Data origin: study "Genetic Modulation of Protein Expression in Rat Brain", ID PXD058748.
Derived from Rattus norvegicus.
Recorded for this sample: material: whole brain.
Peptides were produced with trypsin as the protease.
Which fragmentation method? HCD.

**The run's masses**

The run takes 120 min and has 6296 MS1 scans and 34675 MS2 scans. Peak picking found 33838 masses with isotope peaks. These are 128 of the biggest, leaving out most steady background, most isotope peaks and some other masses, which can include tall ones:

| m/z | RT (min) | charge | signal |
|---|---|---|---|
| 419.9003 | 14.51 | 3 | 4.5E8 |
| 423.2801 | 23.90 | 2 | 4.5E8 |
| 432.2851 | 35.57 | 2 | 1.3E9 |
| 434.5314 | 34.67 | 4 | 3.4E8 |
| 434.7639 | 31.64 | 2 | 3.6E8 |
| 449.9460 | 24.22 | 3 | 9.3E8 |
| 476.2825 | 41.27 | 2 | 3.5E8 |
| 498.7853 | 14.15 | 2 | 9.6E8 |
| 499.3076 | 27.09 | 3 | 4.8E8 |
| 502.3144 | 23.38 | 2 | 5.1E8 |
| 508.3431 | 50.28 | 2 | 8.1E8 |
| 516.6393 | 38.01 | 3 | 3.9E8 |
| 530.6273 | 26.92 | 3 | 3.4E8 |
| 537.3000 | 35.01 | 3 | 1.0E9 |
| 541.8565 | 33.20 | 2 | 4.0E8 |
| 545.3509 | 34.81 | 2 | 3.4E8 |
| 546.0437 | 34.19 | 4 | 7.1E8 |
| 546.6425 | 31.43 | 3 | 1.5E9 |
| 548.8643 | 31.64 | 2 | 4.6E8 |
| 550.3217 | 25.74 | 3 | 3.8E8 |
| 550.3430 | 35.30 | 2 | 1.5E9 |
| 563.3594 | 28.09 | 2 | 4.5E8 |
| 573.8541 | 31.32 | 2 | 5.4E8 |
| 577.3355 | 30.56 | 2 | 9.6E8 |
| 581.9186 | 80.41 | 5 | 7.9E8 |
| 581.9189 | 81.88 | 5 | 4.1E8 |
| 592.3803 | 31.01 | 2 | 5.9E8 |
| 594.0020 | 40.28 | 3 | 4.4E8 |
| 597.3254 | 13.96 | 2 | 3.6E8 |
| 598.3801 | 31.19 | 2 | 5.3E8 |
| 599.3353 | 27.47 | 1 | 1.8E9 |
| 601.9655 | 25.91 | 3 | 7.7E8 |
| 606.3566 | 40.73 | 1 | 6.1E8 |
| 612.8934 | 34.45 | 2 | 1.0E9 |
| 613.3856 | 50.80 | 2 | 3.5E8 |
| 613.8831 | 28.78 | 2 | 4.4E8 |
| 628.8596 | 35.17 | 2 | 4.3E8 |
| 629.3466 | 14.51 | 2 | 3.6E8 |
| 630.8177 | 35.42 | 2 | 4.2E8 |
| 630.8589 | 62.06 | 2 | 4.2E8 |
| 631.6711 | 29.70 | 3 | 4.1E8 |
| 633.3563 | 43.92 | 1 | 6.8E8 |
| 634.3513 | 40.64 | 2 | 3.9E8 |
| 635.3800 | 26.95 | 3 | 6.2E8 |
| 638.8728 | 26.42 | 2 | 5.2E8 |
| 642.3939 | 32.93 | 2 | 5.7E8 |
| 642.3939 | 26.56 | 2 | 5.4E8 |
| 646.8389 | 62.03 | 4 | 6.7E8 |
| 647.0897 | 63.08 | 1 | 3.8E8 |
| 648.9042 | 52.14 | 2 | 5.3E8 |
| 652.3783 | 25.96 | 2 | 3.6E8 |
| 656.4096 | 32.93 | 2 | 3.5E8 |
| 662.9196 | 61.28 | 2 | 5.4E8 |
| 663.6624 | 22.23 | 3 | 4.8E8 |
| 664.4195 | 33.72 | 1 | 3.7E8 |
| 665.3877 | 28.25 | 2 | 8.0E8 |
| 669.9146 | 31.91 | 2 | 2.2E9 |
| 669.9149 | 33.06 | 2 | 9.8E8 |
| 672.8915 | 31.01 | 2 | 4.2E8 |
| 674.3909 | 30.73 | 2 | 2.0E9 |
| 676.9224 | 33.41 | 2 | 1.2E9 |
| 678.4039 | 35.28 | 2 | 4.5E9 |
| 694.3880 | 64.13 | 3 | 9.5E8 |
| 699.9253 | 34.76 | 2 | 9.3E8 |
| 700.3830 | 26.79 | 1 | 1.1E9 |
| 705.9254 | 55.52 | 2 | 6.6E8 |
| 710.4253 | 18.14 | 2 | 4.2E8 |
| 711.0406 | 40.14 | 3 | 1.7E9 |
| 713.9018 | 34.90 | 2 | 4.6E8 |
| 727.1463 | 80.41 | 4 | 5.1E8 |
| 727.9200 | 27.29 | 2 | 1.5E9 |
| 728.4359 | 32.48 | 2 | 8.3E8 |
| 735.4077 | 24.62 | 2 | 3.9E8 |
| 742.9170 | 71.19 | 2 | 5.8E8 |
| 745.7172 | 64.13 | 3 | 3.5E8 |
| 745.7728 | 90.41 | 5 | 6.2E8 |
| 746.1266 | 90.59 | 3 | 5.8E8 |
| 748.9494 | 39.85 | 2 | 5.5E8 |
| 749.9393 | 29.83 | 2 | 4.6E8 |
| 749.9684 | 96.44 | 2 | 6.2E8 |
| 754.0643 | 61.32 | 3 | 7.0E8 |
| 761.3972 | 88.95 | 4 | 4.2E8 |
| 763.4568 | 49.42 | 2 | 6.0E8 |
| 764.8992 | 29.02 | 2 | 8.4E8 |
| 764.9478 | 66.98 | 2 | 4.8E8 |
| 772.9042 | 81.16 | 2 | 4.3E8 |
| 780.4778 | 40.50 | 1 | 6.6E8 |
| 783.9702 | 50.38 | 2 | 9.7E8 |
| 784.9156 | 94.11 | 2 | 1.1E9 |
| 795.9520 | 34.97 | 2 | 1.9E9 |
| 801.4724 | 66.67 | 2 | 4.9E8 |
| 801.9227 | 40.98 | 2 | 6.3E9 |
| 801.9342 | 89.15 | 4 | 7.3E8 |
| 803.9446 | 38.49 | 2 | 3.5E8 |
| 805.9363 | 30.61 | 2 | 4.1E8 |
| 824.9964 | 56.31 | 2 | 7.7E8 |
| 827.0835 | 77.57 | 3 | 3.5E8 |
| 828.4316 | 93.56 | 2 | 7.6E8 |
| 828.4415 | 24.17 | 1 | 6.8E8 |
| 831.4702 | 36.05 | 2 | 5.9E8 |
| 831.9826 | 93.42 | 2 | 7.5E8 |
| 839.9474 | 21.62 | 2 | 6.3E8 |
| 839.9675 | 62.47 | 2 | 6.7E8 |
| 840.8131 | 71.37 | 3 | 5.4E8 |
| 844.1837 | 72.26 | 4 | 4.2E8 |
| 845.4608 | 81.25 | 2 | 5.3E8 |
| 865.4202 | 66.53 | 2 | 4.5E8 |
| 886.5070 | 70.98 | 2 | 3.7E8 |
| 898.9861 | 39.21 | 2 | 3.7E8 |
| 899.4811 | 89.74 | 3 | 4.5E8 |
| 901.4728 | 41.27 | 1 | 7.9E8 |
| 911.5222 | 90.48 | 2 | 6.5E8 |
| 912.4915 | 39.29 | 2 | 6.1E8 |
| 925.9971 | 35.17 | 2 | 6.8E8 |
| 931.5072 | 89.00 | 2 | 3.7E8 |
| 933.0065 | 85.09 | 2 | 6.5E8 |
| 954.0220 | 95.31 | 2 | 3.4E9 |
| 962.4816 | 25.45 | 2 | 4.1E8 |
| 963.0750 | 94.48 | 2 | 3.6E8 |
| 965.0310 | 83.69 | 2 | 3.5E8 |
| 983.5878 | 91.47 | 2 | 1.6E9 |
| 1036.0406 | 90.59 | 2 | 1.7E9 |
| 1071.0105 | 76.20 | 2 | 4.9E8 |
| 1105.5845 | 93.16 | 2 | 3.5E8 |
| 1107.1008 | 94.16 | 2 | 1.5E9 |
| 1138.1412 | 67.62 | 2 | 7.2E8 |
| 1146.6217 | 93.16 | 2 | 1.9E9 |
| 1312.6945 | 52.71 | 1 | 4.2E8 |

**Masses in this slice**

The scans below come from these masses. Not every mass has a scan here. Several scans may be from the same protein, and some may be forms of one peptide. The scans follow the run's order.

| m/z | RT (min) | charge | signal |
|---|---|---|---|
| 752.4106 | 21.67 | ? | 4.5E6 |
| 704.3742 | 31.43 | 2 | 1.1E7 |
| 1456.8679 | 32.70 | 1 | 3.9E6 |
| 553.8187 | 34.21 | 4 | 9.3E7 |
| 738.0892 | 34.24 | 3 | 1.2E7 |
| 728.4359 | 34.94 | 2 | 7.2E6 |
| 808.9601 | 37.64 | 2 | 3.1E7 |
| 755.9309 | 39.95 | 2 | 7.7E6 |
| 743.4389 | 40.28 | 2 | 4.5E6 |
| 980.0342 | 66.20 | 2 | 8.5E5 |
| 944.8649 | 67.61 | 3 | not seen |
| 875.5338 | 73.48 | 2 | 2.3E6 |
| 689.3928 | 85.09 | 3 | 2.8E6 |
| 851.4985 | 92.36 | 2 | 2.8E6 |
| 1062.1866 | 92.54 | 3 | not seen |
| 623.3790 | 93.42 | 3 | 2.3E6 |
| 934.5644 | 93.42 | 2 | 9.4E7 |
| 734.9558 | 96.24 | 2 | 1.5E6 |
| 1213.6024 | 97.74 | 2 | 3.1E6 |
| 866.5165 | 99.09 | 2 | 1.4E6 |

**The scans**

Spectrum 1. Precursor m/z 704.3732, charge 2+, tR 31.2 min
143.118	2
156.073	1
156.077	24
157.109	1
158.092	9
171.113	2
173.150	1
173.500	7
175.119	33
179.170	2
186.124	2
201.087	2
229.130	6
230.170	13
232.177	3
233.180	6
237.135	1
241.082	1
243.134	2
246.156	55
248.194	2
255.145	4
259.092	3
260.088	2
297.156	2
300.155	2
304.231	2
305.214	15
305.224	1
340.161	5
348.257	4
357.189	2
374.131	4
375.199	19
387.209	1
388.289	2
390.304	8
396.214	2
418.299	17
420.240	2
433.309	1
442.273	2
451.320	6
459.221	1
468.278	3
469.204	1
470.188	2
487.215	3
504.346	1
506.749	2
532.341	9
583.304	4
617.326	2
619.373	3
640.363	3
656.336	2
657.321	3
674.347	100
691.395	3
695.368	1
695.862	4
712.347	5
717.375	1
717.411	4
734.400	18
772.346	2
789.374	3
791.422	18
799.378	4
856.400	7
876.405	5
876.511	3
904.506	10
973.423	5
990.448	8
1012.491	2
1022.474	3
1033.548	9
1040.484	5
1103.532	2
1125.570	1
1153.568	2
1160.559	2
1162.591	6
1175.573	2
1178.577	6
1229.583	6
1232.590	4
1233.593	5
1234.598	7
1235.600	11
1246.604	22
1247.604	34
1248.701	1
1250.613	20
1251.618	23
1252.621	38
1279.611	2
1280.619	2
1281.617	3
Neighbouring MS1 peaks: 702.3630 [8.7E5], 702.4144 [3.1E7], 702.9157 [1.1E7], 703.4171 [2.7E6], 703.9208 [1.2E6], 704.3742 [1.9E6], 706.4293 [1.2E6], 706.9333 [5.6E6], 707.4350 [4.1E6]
Proposed sequence: (+304.21)-LNSDGLEEAR [99%]
Labelled peaks: 674.347 [y6] | 246.156 [y2] | 175.119 [y1] | 375.199 [y3] | 734.400 [b4] | 791.422 [b5] | 418.299 [b1] | 305.214 [cleaved tag] | 904.506 [b6] | 158.092 [y1-NH3] | 1033.548 [b7] | 532.341 [b2] | 990.448 [y9] | 390.304 [a1] | 229.130 [y2-NH3] | 1162.591 [b8] | 973.423 [y9-NH3] | 876.405 [y8] | 695.862 [parent-NH3²⁺] | 374.131 [NSDG internal] | 657.321 [y6-NH3] | 259.092 [EE internal] | 876.511 [a6] | 789.374 [y7] | 487.215 [y4-NH3] | 619.373 [b3] | 243.134 [LE internal] | 300.155 [GLE internal] | 260.088 [SDG internal] | 772.346 [y7-NH3] | 201.087 [EA internal] | 357.189 [y3-H2O] | 171.113 [GL internal] | 656.336 [y6-H2O] | 143.118 [GL-CO internal] | 617.326 [y5] | 157.109 [y1-H2O] | 717.375 [b4-NH3] | 504.346 [a2] | 241.082 [EE-H2O internal] | 695.368 [parent-H2O²⁺]

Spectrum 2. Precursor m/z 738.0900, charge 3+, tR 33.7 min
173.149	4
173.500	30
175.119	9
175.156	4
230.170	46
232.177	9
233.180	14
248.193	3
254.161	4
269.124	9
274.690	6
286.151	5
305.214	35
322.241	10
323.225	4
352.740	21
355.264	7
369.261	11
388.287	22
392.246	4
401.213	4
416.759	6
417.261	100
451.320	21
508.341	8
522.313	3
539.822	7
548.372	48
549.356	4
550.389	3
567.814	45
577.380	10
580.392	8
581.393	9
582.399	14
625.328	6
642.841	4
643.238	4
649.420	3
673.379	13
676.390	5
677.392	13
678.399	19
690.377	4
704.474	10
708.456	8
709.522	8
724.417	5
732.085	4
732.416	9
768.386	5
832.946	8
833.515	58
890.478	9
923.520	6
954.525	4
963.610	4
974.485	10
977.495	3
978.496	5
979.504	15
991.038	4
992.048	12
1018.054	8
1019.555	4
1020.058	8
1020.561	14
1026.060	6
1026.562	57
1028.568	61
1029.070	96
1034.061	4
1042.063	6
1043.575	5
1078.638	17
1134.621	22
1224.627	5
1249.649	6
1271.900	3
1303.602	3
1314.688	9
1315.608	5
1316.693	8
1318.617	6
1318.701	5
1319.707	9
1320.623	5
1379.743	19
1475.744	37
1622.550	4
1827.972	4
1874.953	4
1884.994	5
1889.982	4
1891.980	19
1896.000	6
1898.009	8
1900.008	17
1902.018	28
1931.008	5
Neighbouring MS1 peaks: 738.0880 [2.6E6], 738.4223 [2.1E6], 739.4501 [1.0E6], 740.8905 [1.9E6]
Proposed sequence: (+304.21)-K(+304.21)PEDWDERPK(+304.21) [99%]
Labelled peaks: 417.261 [y4²⁺] | 833.515 [y4] | 548.372 [y2] | 567.814 [y6²⁺] | 1475.744 [y9] | 305.214 [cleaved tag] | 1134.621 [y6] | 352.740 [y3²⁺] | 451.320 [y1] | 1379.743 [b6] | 1078.638 [b4] | 369.261 [b1²⁺] | 704.474 [y3] | 732.416 [parent-NH3³⁺] | 832.946 [b8²⁺] | 709.522 [a1] | 539.822 [b4²⁺] | 274.690 [y2²⁺] | 1249.649 [y7] | 625.328 [y7²⁺] | 690.377 [b6²⁺] | 732.085 [parent-H2O³⁺] | 963.610 [b3] | 643.238 [PEDWD internal]

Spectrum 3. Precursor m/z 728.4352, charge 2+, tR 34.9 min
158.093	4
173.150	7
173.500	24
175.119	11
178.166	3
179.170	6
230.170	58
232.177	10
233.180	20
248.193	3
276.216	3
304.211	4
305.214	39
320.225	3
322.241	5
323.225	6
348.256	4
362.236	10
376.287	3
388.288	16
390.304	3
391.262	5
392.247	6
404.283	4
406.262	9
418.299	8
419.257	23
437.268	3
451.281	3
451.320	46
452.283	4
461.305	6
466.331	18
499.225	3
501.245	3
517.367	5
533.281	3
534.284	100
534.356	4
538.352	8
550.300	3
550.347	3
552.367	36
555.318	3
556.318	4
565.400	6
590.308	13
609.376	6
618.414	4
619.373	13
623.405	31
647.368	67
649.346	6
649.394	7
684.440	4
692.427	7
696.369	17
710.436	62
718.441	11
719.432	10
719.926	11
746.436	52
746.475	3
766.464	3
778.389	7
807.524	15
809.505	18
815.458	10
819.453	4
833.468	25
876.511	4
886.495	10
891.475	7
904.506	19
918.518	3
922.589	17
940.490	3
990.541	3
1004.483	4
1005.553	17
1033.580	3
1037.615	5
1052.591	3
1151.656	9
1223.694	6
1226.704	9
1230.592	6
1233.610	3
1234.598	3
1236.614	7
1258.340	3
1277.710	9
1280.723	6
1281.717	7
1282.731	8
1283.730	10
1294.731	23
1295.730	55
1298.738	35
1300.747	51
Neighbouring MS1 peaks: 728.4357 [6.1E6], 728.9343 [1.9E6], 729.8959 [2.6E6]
Proposed sequence: (+304.21)-NDLVSATK(+304.21) [99%]
Labelled peaks: 534.284 [b2] | 647.368 [b3] | 710.436 [y4] | 746.436 [b4] | 451.320 [y1] | 305.214 [cleaved tag] | 552.367 [y2] | 623.405 [y3] | 833.468 [b5] | 419.257 [b1] | 904.506 [b6] | 809.505 [y5] | 922.589 [y6] | 1005.553 [b7] | 619.373 [a3] | 718.441 [a4] | 719.926 [parent-NH3²⁺] | 886.495 [b6-H2O] | 719.432 [parent-H2O²⁺] | 815.458 [b5-H2O] | 692.427 [y4-H2O] | 391.262 [a1] | 1037.615 [y7] | 534.356 [y2-H2O] | 876.511 [a6]

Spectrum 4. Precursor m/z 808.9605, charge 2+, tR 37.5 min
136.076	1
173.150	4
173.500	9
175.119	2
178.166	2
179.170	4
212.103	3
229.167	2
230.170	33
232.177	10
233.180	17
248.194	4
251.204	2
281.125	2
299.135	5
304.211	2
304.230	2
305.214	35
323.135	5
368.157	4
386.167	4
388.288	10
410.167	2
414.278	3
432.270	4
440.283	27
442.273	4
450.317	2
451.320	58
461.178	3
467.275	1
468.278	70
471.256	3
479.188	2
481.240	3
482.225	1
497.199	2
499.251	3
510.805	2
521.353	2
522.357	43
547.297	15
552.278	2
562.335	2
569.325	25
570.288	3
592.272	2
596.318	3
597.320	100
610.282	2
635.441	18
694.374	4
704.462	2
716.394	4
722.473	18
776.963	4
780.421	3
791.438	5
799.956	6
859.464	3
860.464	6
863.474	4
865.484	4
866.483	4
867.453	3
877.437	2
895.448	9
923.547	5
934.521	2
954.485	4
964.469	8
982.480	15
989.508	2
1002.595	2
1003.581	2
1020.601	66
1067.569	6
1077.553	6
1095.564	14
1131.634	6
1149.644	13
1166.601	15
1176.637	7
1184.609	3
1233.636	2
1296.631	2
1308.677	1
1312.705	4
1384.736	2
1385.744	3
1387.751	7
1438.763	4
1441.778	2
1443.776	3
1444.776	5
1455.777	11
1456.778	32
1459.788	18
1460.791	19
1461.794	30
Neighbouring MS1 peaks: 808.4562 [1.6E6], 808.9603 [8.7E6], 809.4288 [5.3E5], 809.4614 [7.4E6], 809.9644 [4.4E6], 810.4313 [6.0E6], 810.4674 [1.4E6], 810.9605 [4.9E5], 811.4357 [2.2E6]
Proposed sequence: (+304.21)-YEPNSSLAK(+304.21) [99%]
Labelled peaks: 597.320 [b2] | 468.278 [b1] | 1020.601 [y7] | 451.320 [y1] | 522.357 [y2] | 305.214 [cleaved tag] | 440.283 [a1] | 569.325 [a2] | 722.473 [y4] | 635.441 [y3] | 1166.601 [b8] | 982.480 [b6] | 1095.564 [b7] | 1149.644 [y8] | 895.448 [b5] | 964.469 [b6-H2O] | 1131.634 [y8-H2O] | 799.956 [parent-H2O²⁺] | 1077.553 [b7-H2O] | 1067.569 [a7] | 923.547 [y6] | 299.135 [PNS internal] | 954.485 [a6] | 386.167 [PNSS internal] | 694.374 [b3] | 212.103 [PN internal] | 499.251 [PNSSL internal] | 867.453 [a5] | 570.288 [PNSSLA internal] | 1002.595 [y7-H2O] | 1003.581 [y7-NH3] | 281.125 [PNS-H2O internal] | 510.805 [y7²⁺] | 877.437 [b5-H2O] | 704.462 [y4-H2O] | 136.076 [Imm-Y]

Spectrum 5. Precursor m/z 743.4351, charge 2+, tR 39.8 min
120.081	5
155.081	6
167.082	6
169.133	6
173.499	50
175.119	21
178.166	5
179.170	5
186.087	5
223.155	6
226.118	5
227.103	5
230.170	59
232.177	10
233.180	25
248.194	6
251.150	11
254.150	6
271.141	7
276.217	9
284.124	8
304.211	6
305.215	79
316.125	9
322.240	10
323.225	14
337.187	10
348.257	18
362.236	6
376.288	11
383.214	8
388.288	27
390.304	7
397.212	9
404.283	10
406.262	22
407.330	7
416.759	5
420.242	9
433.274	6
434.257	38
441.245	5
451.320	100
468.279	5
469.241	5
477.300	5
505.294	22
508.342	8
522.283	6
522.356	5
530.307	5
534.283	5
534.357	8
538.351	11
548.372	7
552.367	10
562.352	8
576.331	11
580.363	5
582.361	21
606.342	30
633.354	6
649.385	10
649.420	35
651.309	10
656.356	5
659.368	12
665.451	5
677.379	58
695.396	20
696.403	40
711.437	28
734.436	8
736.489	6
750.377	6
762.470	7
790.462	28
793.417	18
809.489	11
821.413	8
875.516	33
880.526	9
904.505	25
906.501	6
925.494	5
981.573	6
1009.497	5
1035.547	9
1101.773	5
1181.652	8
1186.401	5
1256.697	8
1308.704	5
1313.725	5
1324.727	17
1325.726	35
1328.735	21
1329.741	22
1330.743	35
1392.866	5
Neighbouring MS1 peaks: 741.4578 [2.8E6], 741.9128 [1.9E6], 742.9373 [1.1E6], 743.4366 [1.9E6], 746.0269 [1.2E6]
Proposed sequence: (+304.21)-EATAINMK(+304.21) [99%]
Labelled peaks: 451.320 [y1] | 305.215 [cleaved tag] | 677.379 [b4] | 696.403 [y3] | 434.257 [b1] | 606.342 [b3] | 790.462 [b5] | 904.505 [b6] | 406.262 [a1] | 505.294 [b2] | 582.361 [y2] | 659.368 [b4-H2O] | 809.489 [y4] | 649.385 [a4] | 880.526 [y5] | 1035.547 [b7] | 762.470 [a5] | 981.573 [y6] | 477.300 [a2]

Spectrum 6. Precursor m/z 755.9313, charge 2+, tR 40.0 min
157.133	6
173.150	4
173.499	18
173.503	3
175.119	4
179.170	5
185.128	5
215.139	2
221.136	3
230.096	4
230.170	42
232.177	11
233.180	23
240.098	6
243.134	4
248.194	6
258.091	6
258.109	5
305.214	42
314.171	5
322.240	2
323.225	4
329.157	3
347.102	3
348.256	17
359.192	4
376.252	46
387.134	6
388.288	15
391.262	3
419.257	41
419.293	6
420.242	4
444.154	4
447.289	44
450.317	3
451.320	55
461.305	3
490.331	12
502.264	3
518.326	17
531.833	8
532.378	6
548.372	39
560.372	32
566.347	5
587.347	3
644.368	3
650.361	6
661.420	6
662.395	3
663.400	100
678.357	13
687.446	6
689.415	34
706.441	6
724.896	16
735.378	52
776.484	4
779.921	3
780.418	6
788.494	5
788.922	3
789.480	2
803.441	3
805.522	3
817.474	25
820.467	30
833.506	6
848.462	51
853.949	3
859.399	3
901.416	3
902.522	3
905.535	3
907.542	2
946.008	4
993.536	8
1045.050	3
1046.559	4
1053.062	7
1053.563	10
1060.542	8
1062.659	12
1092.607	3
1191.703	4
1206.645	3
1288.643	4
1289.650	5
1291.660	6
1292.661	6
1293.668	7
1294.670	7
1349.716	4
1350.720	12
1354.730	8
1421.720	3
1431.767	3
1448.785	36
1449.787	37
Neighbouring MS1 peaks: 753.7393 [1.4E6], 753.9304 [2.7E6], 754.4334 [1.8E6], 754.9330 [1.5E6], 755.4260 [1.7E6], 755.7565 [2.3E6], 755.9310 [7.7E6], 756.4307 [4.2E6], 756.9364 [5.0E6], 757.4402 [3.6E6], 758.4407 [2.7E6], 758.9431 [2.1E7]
Proposed sequence: (+304.21)-NVC(+57.02)GIPDK(+304.21) [99%]
Labelled peaks: 663.400 [y3] | 451.320 [y1] | 735.378 [b4] | 848.462 [b5] | 305.214 [cleaved tag] | 419.257 [b1] | 820.467 [a5] | 518.326 [b2] | 678.357 [b3] | 490.331 [a2] | 1060.542 [b7] | 993.536 [y6] | 650.361 [a3] | 833.506 [y5] | 566.347 [y2] | 776.484 [y4] | 391.262 [a1] | 1092.607 [y7]
Likely also present: (+304.21)-AALEQPC(+57.02)EGSLTRPK(+304.21), 3+, precursor 755.76. Ions: 447.289 [b2] | 548.372 [y2] | 560.372 [b3] | 689.415 [b4] | 805.522 [y4] | 817.474 [b5] | 1062.659 [y7] | 1191.703 [y8] | 1448.785 [y10]

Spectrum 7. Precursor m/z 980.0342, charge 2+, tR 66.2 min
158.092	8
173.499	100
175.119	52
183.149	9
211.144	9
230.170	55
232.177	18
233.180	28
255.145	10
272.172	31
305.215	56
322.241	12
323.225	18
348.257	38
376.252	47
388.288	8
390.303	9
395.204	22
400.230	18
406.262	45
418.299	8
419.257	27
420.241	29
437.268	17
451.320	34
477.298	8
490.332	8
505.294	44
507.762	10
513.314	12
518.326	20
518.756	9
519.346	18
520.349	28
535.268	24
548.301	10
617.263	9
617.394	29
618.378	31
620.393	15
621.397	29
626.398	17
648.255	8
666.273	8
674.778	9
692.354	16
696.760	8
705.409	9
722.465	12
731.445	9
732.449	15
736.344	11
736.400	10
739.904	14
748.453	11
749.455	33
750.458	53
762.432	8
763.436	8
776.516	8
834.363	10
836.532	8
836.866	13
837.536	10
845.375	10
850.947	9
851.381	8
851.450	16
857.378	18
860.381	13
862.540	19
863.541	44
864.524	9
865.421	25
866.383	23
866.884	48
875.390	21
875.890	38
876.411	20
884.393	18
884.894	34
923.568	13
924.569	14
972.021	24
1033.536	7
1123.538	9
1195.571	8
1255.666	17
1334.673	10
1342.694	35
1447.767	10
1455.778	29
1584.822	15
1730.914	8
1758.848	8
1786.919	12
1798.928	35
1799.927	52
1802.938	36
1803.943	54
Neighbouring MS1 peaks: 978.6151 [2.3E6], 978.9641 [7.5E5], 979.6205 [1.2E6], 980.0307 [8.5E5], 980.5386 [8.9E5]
Proposed sequence: (+304.21)-AELSGNC(+57.02)SPLLIQPR [99%]
Labelled peaks: 305.215 [cleaved tag] | 175.119 [y1] | 376.252 [b1] | 505.294 [b2] | 348.257 [a1] | 618.378 [b3] | 272.172 [y2] | 400.230 [y3] | 626.398 [y5] | 924.569 [y8 iso1] | 923.568 [y8] | 513.314 [y4] | 255.145 [y2-NH3] | 705.409 [b4] | 1123.538 [b8] | 158.092 [y1-NH3] | 836.532 [y7] | 477.298 [a2] | 762.432 [b5]

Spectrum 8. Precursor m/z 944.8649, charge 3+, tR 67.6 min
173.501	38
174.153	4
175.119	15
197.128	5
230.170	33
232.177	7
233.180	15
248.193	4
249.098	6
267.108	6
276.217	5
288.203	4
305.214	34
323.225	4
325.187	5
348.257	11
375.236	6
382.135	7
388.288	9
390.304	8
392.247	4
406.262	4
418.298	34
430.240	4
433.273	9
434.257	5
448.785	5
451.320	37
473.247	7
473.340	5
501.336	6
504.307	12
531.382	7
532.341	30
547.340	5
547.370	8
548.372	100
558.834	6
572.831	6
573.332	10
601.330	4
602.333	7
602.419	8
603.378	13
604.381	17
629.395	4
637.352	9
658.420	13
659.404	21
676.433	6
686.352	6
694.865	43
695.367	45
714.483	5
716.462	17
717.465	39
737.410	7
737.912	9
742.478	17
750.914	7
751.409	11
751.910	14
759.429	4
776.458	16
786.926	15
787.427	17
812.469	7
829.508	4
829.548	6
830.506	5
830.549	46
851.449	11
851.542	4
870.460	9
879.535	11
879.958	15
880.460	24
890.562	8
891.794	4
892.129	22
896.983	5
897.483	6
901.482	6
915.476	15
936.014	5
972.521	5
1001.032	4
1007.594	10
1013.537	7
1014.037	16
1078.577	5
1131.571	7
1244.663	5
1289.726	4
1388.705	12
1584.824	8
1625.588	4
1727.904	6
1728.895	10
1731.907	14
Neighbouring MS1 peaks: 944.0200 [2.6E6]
Proposed sequence: (+304.21)-INPLHQHEDIAEGAITIQPK(+304.21) [99%]
Labelled peaks: 548.372 [y2] | 695.367 [b9²⁺ iso1] | 694.865 [b9²⁺] | 451.320 [y1] | 305.214 [cleaved tag] | 418.298 [b1] | 532.341 [b2] | 880.460 [b13²⁺ iso1] | 659.404 [y3-NH3] | 787.427 [b11²⁺ iso1] | 742.478 [b4] | 1014.037 [b16-NH3²⁺] | 786.926 [b11²⁺] | 879.958 [b13²⁺] | 915.476 [b14²⁺] | 751.910 [b10²⁺ iso1] | 658.420 [y3-H2O] | 851.449 [b12²⁺] | 879.535 [b5] | 751.409 [b10²⁺] | 1007.594 [b6] | 637.352 [b8²⁺] | 390.304 [a1] | 890.562 [y5] | 382.135 [HED internal] | 1013.537 [b16-H2O²⁺] | 572.831 [b7²⁺] | 676.433 [y3] | 686.352 [b9-NH3²⁺] | 325.187 [NPL internal] | 714.483 [a4] | 629.395 [b3] | 851.542 [a5]

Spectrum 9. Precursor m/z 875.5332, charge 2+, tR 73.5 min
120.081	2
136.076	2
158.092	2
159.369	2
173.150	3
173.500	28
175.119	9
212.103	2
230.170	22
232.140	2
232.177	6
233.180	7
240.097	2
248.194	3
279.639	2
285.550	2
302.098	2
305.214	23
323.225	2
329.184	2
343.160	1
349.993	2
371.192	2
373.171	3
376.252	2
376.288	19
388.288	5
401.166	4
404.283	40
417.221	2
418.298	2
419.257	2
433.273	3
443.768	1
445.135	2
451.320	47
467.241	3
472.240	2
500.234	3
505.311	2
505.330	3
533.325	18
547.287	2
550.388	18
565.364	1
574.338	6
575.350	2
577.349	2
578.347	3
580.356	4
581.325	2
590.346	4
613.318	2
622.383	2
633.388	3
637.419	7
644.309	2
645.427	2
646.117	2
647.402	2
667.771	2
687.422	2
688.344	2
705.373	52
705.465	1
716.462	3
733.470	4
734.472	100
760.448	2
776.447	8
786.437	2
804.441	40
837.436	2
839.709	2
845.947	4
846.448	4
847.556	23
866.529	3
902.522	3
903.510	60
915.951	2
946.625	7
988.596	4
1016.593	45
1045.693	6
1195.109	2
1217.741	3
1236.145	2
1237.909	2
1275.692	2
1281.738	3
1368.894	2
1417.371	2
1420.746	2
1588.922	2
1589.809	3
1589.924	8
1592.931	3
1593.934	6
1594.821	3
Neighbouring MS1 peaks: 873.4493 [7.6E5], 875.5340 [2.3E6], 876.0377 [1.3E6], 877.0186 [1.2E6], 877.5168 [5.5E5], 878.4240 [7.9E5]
Proposed sequence: (+304.21)-VEGDVVLPSVK(+304.21) [99%]
Labelled peaks: 734.472 [y4] | 903.510 [b6] | 705.373 [b4] | 451.320 [y1] | 1016.593 [b7] | 804.441 [b5] | 404.283 [b1] | 305.214 [cleaved tag] | 847.556 [y5] | 376.288 [a1] | 533.325 [b2] | 550.388 [y2] | 776.447 [a5] | 637.419 [y3] | 946.625 [y6] | 1045.693 [y7] | 988.596 [a7] | 590.346 [b3] | 401.166 [EGDV internal] | 1217.741 [y9] | 716.462 [y4-H2O] | 505.330 [a2] | 866.529 [parent-H2O²⁺] | 1281.738 [b10-H2O] | 302.098 [EGD internal] | 786.437 [b5-H2O] | 371.192 [GDVV internal]

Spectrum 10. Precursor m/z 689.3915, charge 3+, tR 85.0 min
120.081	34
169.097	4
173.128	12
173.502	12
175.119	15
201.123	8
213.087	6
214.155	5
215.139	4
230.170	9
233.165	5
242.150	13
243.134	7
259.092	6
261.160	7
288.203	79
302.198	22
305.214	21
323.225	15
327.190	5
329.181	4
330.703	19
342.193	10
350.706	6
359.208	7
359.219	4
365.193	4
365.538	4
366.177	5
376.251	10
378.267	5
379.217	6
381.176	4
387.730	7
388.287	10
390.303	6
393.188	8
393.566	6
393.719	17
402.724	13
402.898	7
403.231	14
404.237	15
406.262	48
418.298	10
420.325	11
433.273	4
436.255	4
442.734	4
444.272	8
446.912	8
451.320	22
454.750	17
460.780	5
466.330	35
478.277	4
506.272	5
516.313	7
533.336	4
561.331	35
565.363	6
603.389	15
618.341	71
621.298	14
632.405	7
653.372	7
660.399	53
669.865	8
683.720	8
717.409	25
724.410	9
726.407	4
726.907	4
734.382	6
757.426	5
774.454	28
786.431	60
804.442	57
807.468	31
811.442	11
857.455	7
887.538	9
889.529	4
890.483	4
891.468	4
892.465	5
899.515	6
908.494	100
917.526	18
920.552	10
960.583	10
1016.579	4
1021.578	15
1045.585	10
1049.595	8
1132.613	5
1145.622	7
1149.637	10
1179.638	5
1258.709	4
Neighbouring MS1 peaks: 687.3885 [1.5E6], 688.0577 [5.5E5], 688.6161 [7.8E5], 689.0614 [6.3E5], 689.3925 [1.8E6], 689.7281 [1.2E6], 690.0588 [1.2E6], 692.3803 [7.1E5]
Proposed sequence: (+304.21)-TPDVSIQLPSAHLDLR [99%]
Labelled peaks: 908.494 [y8] | 288.203 [y2] | 618.341 [b3] | 786.431 [b5-H2O] | 804.442 [b5] | 406.262 [b1] | 717.409 [b4] | 305.214 [cleaved tag] | 917.526 [b6] | 454.750 [y8²⁺] | 175.119 [y1] | 1021.578 [y9] | 621.298 [PSAHLD internal] | 403.231 [y3] | 242.150 [IQ internal] | 173.128 [SI-CO internal] | 811.442 [y7] | 1149.637 [y10] | 1045.585 [b7] | 724.410 [y6] | 393.188 [PSAH internal] | 683.720 [parent-NH3³⁺] | 201.123 [SI internal] | 653.372 [y5] | 516.313 [y4] | 899.515 [b6-H2O] | 213.087 [PD internal] | 506.272 [PSAHL internal] | 378.267 [a1] | 214.155 [IQ-CO internal] | 366.177 [HLD internal] | 1132.613 [y10-NH3] | 327.190 [y5²⁺] | 890.483 [y8-H2O] | 889.529 [a6] | 891.468 [y8-NH3] | 329.181 [SIQ internal]

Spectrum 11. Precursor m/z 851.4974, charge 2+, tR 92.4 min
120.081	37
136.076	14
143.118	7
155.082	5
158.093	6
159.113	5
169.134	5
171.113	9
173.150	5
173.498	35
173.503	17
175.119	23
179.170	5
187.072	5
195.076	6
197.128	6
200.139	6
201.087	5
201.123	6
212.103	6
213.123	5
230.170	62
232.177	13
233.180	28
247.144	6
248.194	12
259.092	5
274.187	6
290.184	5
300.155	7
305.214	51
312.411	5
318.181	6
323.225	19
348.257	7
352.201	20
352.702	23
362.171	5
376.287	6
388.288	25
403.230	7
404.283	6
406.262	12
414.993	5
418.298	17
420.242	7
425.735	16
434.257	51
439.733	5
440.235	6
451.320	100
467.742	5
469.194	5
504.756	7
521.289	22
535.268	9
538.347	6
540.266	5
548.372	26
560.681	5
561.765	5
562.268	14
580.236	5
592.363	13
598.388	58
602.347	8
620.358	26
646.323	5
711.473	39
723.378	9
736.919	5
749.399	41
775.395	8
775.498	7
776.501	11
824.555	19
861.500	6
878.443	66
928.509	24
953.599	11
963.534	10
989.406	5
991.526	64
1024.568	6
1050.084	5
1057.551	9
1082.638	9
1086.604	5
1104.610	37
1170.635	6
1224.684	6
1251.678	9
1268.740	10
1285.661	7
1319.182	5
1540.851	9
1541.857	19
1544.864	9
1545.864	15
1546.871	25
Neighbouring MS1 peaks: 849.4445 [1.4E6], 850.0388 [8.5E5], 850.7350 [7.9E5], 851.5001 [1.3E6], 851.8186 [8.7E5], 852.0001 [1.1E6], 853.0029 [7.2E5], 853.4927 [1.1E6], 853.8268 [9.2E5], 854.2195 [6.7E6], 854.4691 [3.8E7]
Proposed sequence: (+304.21)-ESVEELLFK(+304.21) [99%]
Labelled peaks: 451.320 [y1] | 878.443 [b5] | 991.526 [b6] | 598.388 [y2] | 434.257 [b1] | 305.214 [cleaved tag] | 749.399 [b4] | 711.473 [y3] | 1104.610 [b7] | 120.081 [Imm-F] | 620.358 [b3] | 521.289 [b2] | 824.555 [y4] | 592.363 [a3] | 406.262 [a1] | 953.599 [y5] | 963.534 [a6] | 1268.740 [y8] | 1251.678 [b8] | 1082.638 [y6] | 602.347 [b3-H2O] | 1086.604 [b7-H2O] | 259.092 [EE internal]

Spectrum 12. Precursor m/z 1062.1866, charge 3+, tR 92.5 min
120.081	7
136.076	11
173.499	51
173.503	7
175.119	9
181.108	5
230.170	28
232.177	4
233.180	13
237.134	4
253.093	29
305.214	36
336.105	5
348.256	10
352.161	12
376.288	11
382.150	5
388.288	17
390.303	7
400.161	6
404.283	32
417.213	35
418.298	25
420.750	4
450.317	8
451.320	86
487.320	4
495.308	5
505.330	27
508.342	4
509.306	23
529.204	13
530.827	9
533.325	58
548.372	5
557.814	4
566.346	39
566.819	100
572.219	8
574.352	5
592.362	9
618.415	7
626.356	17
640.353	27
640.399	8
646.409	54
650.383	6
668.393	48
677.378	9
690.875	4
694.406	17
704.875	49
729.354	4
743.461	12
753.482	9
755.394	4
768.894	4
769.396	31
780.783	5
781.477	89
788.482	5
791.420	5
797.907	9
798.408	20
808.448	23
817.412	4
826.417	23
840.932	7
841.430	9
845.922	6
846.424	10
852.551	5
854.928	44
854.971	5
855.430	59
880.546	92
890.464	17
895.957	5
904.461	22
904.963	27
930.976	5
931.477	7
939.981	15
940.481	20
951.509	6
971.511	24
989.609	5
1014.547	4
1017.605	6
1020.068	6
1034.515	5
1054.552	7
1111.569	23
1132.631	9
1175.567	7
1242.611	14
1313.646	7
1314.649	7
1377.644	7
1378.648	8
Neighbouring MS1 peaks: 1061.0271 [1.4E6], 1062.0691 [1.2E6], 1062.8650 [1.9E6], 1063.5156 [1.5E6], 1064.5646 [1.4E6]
Proposed sequence: (+304.21)-VTYLVHDFEEGGGVAMGM(+15.99)YNQDK(+304.21) [90%]; or (+304.21)-VTYLVHDFEEGGGVAM(+15.99)GMYNQDK(+304.21) [5%]
Same sequence; the site is what is uncertain.
Labelled peaks, assuming the first: 566.819 [b7²⁺] | 880.546 [b5] | 781.477 [b4] | 451.320 [y1] | 855.430 [b13²⁺ iso1] | 704.875 [b9²⁺] | 668.393 [b3] | 854.928 [b13²⁺] | 566.346 [y2] | 305.214 [cleaved tag] | 404.283 [b1] | 769.396 [b10²⁺] | 253.093 [HD internal] | 640.353 [b8²⁺] | 904.963 [b14²⁺ iso1] | 505.330 [b2] | 971.511 [y5] | 509.306 [b6²⁺] | 826.417 [b12²⁺] | 1111.569 [y7-CH4SO] | 808.448 [y4] | 904.461 [b14²⁺] | 940.481 [b15²⁺ iso1] | 694.406 [y3] | 939.981 [b15²⁺] | 1242.611 [y8-CH4SO] | 529.204 [HDFE internal] | 352.161 [VHD internal] | 136.076 [Imm-Y] | 376.288 [a1] | 846.424 [b13-H2O²⁺ iso1] | 797.907 [b11²⁺] | 753.482 [a4] | 1132.631 [b7] | 677.378 [y3-NH3] | 1378.648 [y9 iso1] | 640.399 [a3] | 120.081 [Imm-F] | 931.477 [b15-H2O²⁺ iso1] | 1175.567 [y7] | 1054.552 [y6-CH4SO] | 1377.644 [y9] | 1314.649 [y9-CH4SO iso1] | 1313.646 [y9-CH4SO] | 845.922 [b13-H2O²⁺] | 400.161 [HDF internal] | 1017.605 [b6] | 650.383 [b3-H2O] | 930.976 [b15-H2O²⁺] | 336.105 [MGM(+15.99) internal] | 791.420 [y4-NH3] | 852.551 [a5] | 989.609 [a6] | 237.134 [VH internal] | 487.320 [b2-H2O] | 817.412 [b12-H2O²⁺] | 557.814 [b7-H2O²⁺]

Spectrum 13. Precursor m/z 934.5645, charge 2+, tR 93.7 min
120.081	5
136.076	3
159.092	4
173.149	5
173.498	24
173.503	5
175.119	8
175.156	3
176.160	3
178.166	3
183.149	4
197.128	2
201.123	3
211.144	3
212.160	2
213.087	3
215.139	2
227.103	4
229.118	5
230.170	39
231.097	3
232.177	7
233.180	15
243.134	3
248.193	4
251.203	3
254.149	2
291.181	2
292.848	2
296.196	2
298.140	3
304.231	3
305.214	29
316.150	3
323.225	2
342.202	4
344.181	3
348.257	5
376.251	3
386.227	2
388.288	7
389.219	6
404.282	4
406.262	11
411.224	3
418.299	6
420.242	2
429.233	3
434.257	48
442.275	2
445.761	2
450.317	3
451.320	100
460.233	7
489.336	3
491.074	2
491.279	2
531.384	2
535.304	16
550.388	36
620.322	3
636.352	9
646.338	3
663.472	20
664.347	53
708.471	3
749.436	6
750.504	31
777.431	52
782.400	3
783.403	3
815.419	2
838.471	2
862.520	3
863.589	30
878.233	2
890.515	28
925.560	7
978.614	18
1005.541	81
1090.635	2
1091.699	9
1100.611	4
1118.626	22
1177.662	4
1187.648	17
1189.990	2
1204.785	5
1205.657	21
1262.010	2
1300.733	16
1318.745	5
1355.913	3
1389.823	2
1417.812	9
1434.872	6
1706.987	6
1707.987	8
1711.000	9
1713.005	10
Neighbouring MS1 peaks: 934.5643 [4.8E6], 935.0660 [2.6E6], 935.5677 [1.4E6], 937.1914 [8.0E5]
Proposed sequence: (+304.21)-ETELLDLSLVK(+304.21) [99%]
Labelled peaks: 451.320 [y1] | 1005.541 [b6] | 664.347 [b3] | 777.431 [b4] | 434.257 [b1] | 550.388 [y2] | 750.504 [y4] | 863.589 [y5] | 305.214 [cleaved tag] | 890.515 [b5] | 1118.626 [b7] | 1205.657 [b8] | 663.472 [y3] | 978.614 [y6] | 1187.648 [b8-H2O] | 535.304 [b2] | 1300.733 [b9-H2O] | 406.262 [a1] | 1091.699 [y7] | 1417.812 [b10] | 636.352 [a3] | 925.560 [parent-H2O²⁺] | 1434.872 [y10] | 749.436 [a4] | 1318.745 [b9] | 1204.785 [y8] | 229.118 [LD internal] | 342.202 [LLD internal] | 1177.662 [a8] | 1100.611 [b7-H2O] | 344.181 [TEL internal] | 201.123 [LS internal] | 316.150 [DLS internal] | 646.338 [b3-H2O] | 862.520 [a5] | 429.233 [LDLS internal] | 243.134 [EL internal] | 213.087 [TE-H2O internal] | 231.097 [TE internal] | 298.140 [DLS-H2O internal] | 1389.823 [a10] | 215.139 [EL-CO internal] | 1090.635 [a7]

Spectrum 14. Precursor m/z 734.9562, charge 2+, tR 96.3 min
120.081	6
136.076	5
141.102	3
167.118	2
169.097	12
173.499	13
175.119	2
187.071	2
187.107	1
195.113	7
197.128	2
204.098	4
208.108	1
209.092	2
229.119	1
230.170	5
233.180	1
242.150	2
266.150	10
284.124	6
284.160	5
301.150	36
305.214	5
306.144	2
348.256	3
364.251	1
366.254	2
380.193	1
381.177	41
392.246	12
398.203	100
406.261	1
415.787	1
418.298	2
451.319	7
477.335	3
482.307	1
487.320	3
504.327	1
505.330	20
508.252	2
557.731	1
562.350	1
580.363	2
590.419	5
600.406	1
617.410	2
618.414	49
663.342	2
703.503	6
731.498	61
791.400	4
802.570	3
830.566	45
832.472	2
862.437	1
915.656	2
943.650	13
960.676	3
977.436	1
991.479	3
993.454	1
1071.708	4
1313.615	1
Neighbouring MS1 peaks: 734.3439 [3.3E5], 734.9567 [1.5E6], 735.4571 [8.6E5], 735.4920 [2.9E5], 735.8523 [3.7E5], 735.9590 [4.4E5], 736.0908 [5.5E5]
Proposed sequence: (+304.21)-SLLLVLQPPAN [99%]
Labelled peaks: 398.203 [y4] | 731.498 [b4] | 618.414 [b3] | 830.566 [b5] | 381.177 [y4-NH3] | 301.150 [y3] | 505.330 [b2] | 943.650 [b6] | 169.097 [PA internal] | 392.246 [b1] | 266.150 [PPA internal] | 195.113 [PP internal] | 284.124 [y3-NH3] | 703.503 [a4] | 305.214 [cleaved tag] | 590.419 [a3] | 204.098 [y2] | 1071.708 [b7] | 477.335 [a2] | 141.102 [PA-CO internal] | 802.570 [a5] | 487.320 [b2-H2O] | 187.071 [y2-NH3] | 242.150 [LQ internal] | 915.656 [a6] | 167.118 [PP-CO internal] | 380.193 [y4-H2O] | 364.251 [a1] | 600.406 [b3-H2O]

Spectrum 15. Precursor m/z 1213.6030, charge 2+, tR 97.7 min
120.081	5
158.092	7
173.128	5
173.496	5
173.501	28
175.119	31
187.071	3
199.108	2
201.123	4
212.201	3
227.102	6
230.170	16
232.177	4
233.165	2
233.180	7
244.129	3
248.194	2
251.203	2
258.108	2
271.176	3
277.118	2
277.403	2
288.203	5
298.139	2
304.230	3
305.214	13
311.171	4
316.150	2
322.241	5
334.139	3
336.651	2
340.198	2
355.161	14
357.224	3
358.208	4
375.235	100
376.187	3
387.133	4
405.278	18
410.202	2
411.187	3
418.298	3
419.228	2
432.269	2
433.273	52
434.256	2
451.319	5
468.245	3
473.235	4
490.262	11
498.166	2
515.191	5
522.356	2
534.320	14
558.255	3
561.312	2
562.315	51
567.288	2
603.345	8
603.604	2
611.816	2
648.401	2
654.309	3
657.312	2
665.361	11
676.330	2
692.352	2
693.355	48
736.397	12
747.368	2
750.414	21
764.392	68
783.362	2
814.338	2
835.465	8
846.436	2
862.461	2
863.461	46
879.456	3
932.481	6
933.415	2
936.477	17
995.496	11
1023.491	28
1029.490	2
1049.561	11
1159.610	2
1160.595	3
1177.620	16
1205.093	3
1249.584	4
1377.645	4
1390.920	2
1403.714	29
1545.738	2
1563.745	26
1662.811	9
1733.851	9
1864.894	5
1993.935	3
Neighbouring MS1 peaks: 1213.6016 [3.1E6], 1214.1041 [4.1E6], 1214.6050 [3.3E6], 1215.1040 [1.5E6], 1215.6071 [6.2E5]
Proposed sequence: (+304.21)-QEMAVC(+57.02)PEQLGEFLDSLR [99%]
Labelled peaks: 375.235 [y3] | 764.392 [b4] | 433.273 [b1] | 562.315 [b2] | 693.355 [b3] | 863.461 [b5] | 175.119 [y1] | 1403.714 [y12] | 1023.491 [b6] | 1563.745 [y13] | 750.414 [y6] | 405.278 [a1] | 936.477 [y8] | 1177.620 [y10] | 534.320 [a2] | 355.161 [PEQ internal] | 305.214 [cleaved tag] | 736.397 [a4] | 995.496 [a6] | 1049.561 [y9] | 665.361 [a3] | 490.262 [y4] | 1662.811 [y14] | 1733.851 [y15] | 603.345 [y5] | 835.465 [a5] | 158.092 [y1-NH3] | 227.102 [PE internal] | 120.081 [Imm-F] | 288.203 [y2] | 173.128 [SL-CO internal] | 515.191 [C(+57.02)PEQ internal] | 1864.894 [y16] | 358.208 [y3-NH3] | 473.235 [y4-NH3] | 1249.584 [b8] | 1377.645 [b9] | 201.123 [SL internal] | 387.133 [C(+57.02)PE internal] | 187.071 [GE internal] | 334.139 [GEF internal] | 1993.935 [y17] | 1160.595 [y10-NH3] | 468.245 [PEQL internal] | 654.309 [PEQLGE internal] | 879.456 [y7] | 376.187 [FLD internal] | 1205.093 [parent-NH3²⁺] | 357.224 [y3-H2O] | 271.176 [y2-NH3] | 298.139 [LDS-H2O internal] | 1159.610 [y10-H2O] | 1545.738 [y13-H2O] | 258.108 [EQ internal] | 199.108 [PE-CO internal] | 846.436 [b5-NH3] | 747.368 [b4-NH3] | 277.118 [EF internal] | 316.150 [LDS internal] | 676.330 [b3-NH3]

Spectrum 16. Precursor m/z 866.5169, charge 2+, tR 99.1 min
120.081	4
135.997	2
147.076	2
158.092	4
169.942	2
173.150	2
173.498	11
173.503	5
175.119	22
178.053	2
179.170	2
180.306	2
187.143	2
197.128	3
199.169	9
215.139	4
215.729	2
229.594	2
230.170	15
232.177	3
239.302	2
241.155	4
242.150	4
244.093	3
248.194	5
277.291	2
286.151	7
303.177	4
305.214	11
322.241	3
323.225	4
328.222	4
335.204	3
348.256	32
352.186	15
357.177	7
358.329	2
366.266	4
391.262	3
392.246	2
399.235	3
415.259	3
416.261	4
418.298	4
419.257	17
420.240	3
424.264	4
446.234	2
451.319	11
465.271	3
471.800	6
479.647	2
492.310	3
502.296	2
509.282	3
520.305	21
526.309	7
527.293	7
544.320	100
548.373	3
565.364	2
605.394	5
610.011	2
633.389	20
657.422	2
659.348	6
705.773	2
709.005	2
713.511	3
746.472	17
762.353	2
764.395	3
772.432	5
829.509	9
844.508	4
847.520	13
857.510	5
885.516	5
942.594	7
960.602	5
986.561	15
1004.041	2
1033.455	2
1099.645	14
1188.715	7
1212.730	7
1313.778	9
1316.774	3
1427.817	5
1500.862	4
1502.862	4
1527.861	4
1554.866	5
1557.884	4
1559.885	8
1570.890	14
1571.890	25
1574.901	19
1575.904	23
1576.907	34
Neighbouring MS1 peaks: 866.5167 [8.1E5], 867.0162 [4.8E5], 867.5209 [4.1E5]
Proposed sequence: (+304.21)-NTLLTILDQLQR [99%]
Labelled peaks: 544.320 [y4] | 175.119 [y1] | 520.305 [b2] | 633.389 [b3] | 419.257 [b1] | 746.472 [b4] | 986.561 [y8] | 1099.645 [y9] | 847.520 [b5] | 305.214 [cleaved tag] | 829.509 [b5-H2O] | 1313.778 [y11] | 1188.715 [b8] | 1212.730 [y10] | 527.293 [y4-NH3] | 286.151 [y2-NH3] | 357.177 [LDQ internal] | 526.309 [y4-H2O] | 942.594 [b6-H2O] | 659.348 [y5] | 605.394 [a3] | 960.602 [b6] | 772.432 [y6] | 885.516 [y7] | 857.510 [parent-H2O²⁺] | 416.261 [y3] | 215.139 [TL internal] | 303.177 [y2] | 158.092 [y1-NH3] | 242.150 [QL internal] | 328.222 [TLL internal] | 492.310 [a2] | 1316.774 [b9] | 399.235 [y3-NH3] | 391.262 [a1] | 197.128 [TL-H2O internal] | 244.093 [DQ internal] | 502.296 [b2-H2O] | 187.143 [TL-CO internal]

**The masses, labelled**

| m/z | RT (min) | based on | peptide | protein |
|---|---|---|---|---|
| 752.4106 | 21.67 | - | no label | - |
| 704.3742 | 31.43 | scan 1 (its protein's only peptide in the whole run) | (+304.21)-LNSDGLEEAR | Bpgm (rests on one peptide) |
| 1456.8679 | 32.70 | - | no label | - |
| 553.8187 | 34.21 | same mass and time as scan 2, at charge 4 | (+304.21)-K(+304.21)PEDWDERPK(+304.21) | Canx |
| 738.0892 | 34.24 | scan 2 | (+304.21)-K(+304.21)PEDWDERPK(+304.21) | Canx |
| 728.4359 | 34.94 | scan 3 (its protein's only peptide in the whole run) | (+304.21)-NDLVSATK(+304.21) | Itih2 (rests on one peptide) |
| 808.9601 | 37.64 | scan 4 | (+304.21)-YEPNSSLAK(+304.21) | Plcb1 |
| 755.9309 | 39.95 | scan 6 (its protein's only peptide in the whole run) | (+304.21)-NVC(+57.02)GIPDK(+304.21) | Mdga1 (rests on one peptide) |
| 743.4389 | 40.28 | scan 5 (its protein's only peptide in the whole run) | (+304.21)-EATAINMK(+304.21) | Lrrc49 (rests on one peptide) |
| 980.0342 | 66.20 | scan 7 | (+304.21)-AELSGNC(+57.02)SPLLIQPR | Arhgap39 |
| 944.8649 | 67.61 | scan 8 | (+304.21)-INPLHQHEDIAEGAITIQPK(+304.21) | Grm7 |
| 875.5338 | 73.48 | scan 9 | (+304.21)-VEGDVVLPSVK(+304.21) | Ahnak2 |
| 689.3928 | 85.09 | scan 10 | (+304.21)-TPDVSIQLPSAHLDLR | Ahnak2 |
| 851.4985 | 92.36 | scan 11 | (+304.21)-ESVEELLFK(+304.21) | Dync2h1 |
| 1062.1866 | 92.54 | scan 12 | (+304.21)-VTYLVHDFEEGGGVAMGM(+15.99)YNQDK(+304.21) (site uncertain) | Idh1 |
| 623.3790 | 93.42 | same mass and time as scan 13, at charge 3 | (+304.21)-ETELLDLSLVK(+304.21) | Plcb1 |
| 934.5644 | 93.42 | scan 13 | (+304.21)-ETELLDLSLVK(+304.21) | Plcb1 |
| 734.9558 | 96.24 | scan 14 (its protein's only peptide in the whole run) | (+304.21)-SLLLVLQPPAN | Man2c1 (rests on one peptide) |
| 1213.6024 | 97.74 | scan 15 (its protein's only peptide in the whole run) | (+304.21)-QEMAVC(+57.02)PEQLGEFLDSLR | Necab2 (rests on one peptide) |
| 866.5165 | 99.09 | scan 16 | (+304.21)-NTLLTILDQLQR | Dync2h1 |

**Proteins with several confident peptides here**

- Scans 4 and 13: 2 peptides of 1-phosphatidylinositol 4,5-bisphosphate phosphodiesterase beta-1 (Plcb1, P10687). These scans cover residues 60-70 and 278-286 of its 1216 residues.
- Scans 9 and 10: 2 peptides of AHNAK nucleoprotein 2 (Ahnak2, A0A8I6AAE1). These scans cover residues 107-122 and 2323-2333 of its 7434 residues.
- Scans 11 and 16: 2 peptides of Cytoplasmic dynein 2 heavy chain 1 (Dync2h1, Q9JJ79). These scans cover residues 1399-1410 and 3060-3068 of its 4306 residues.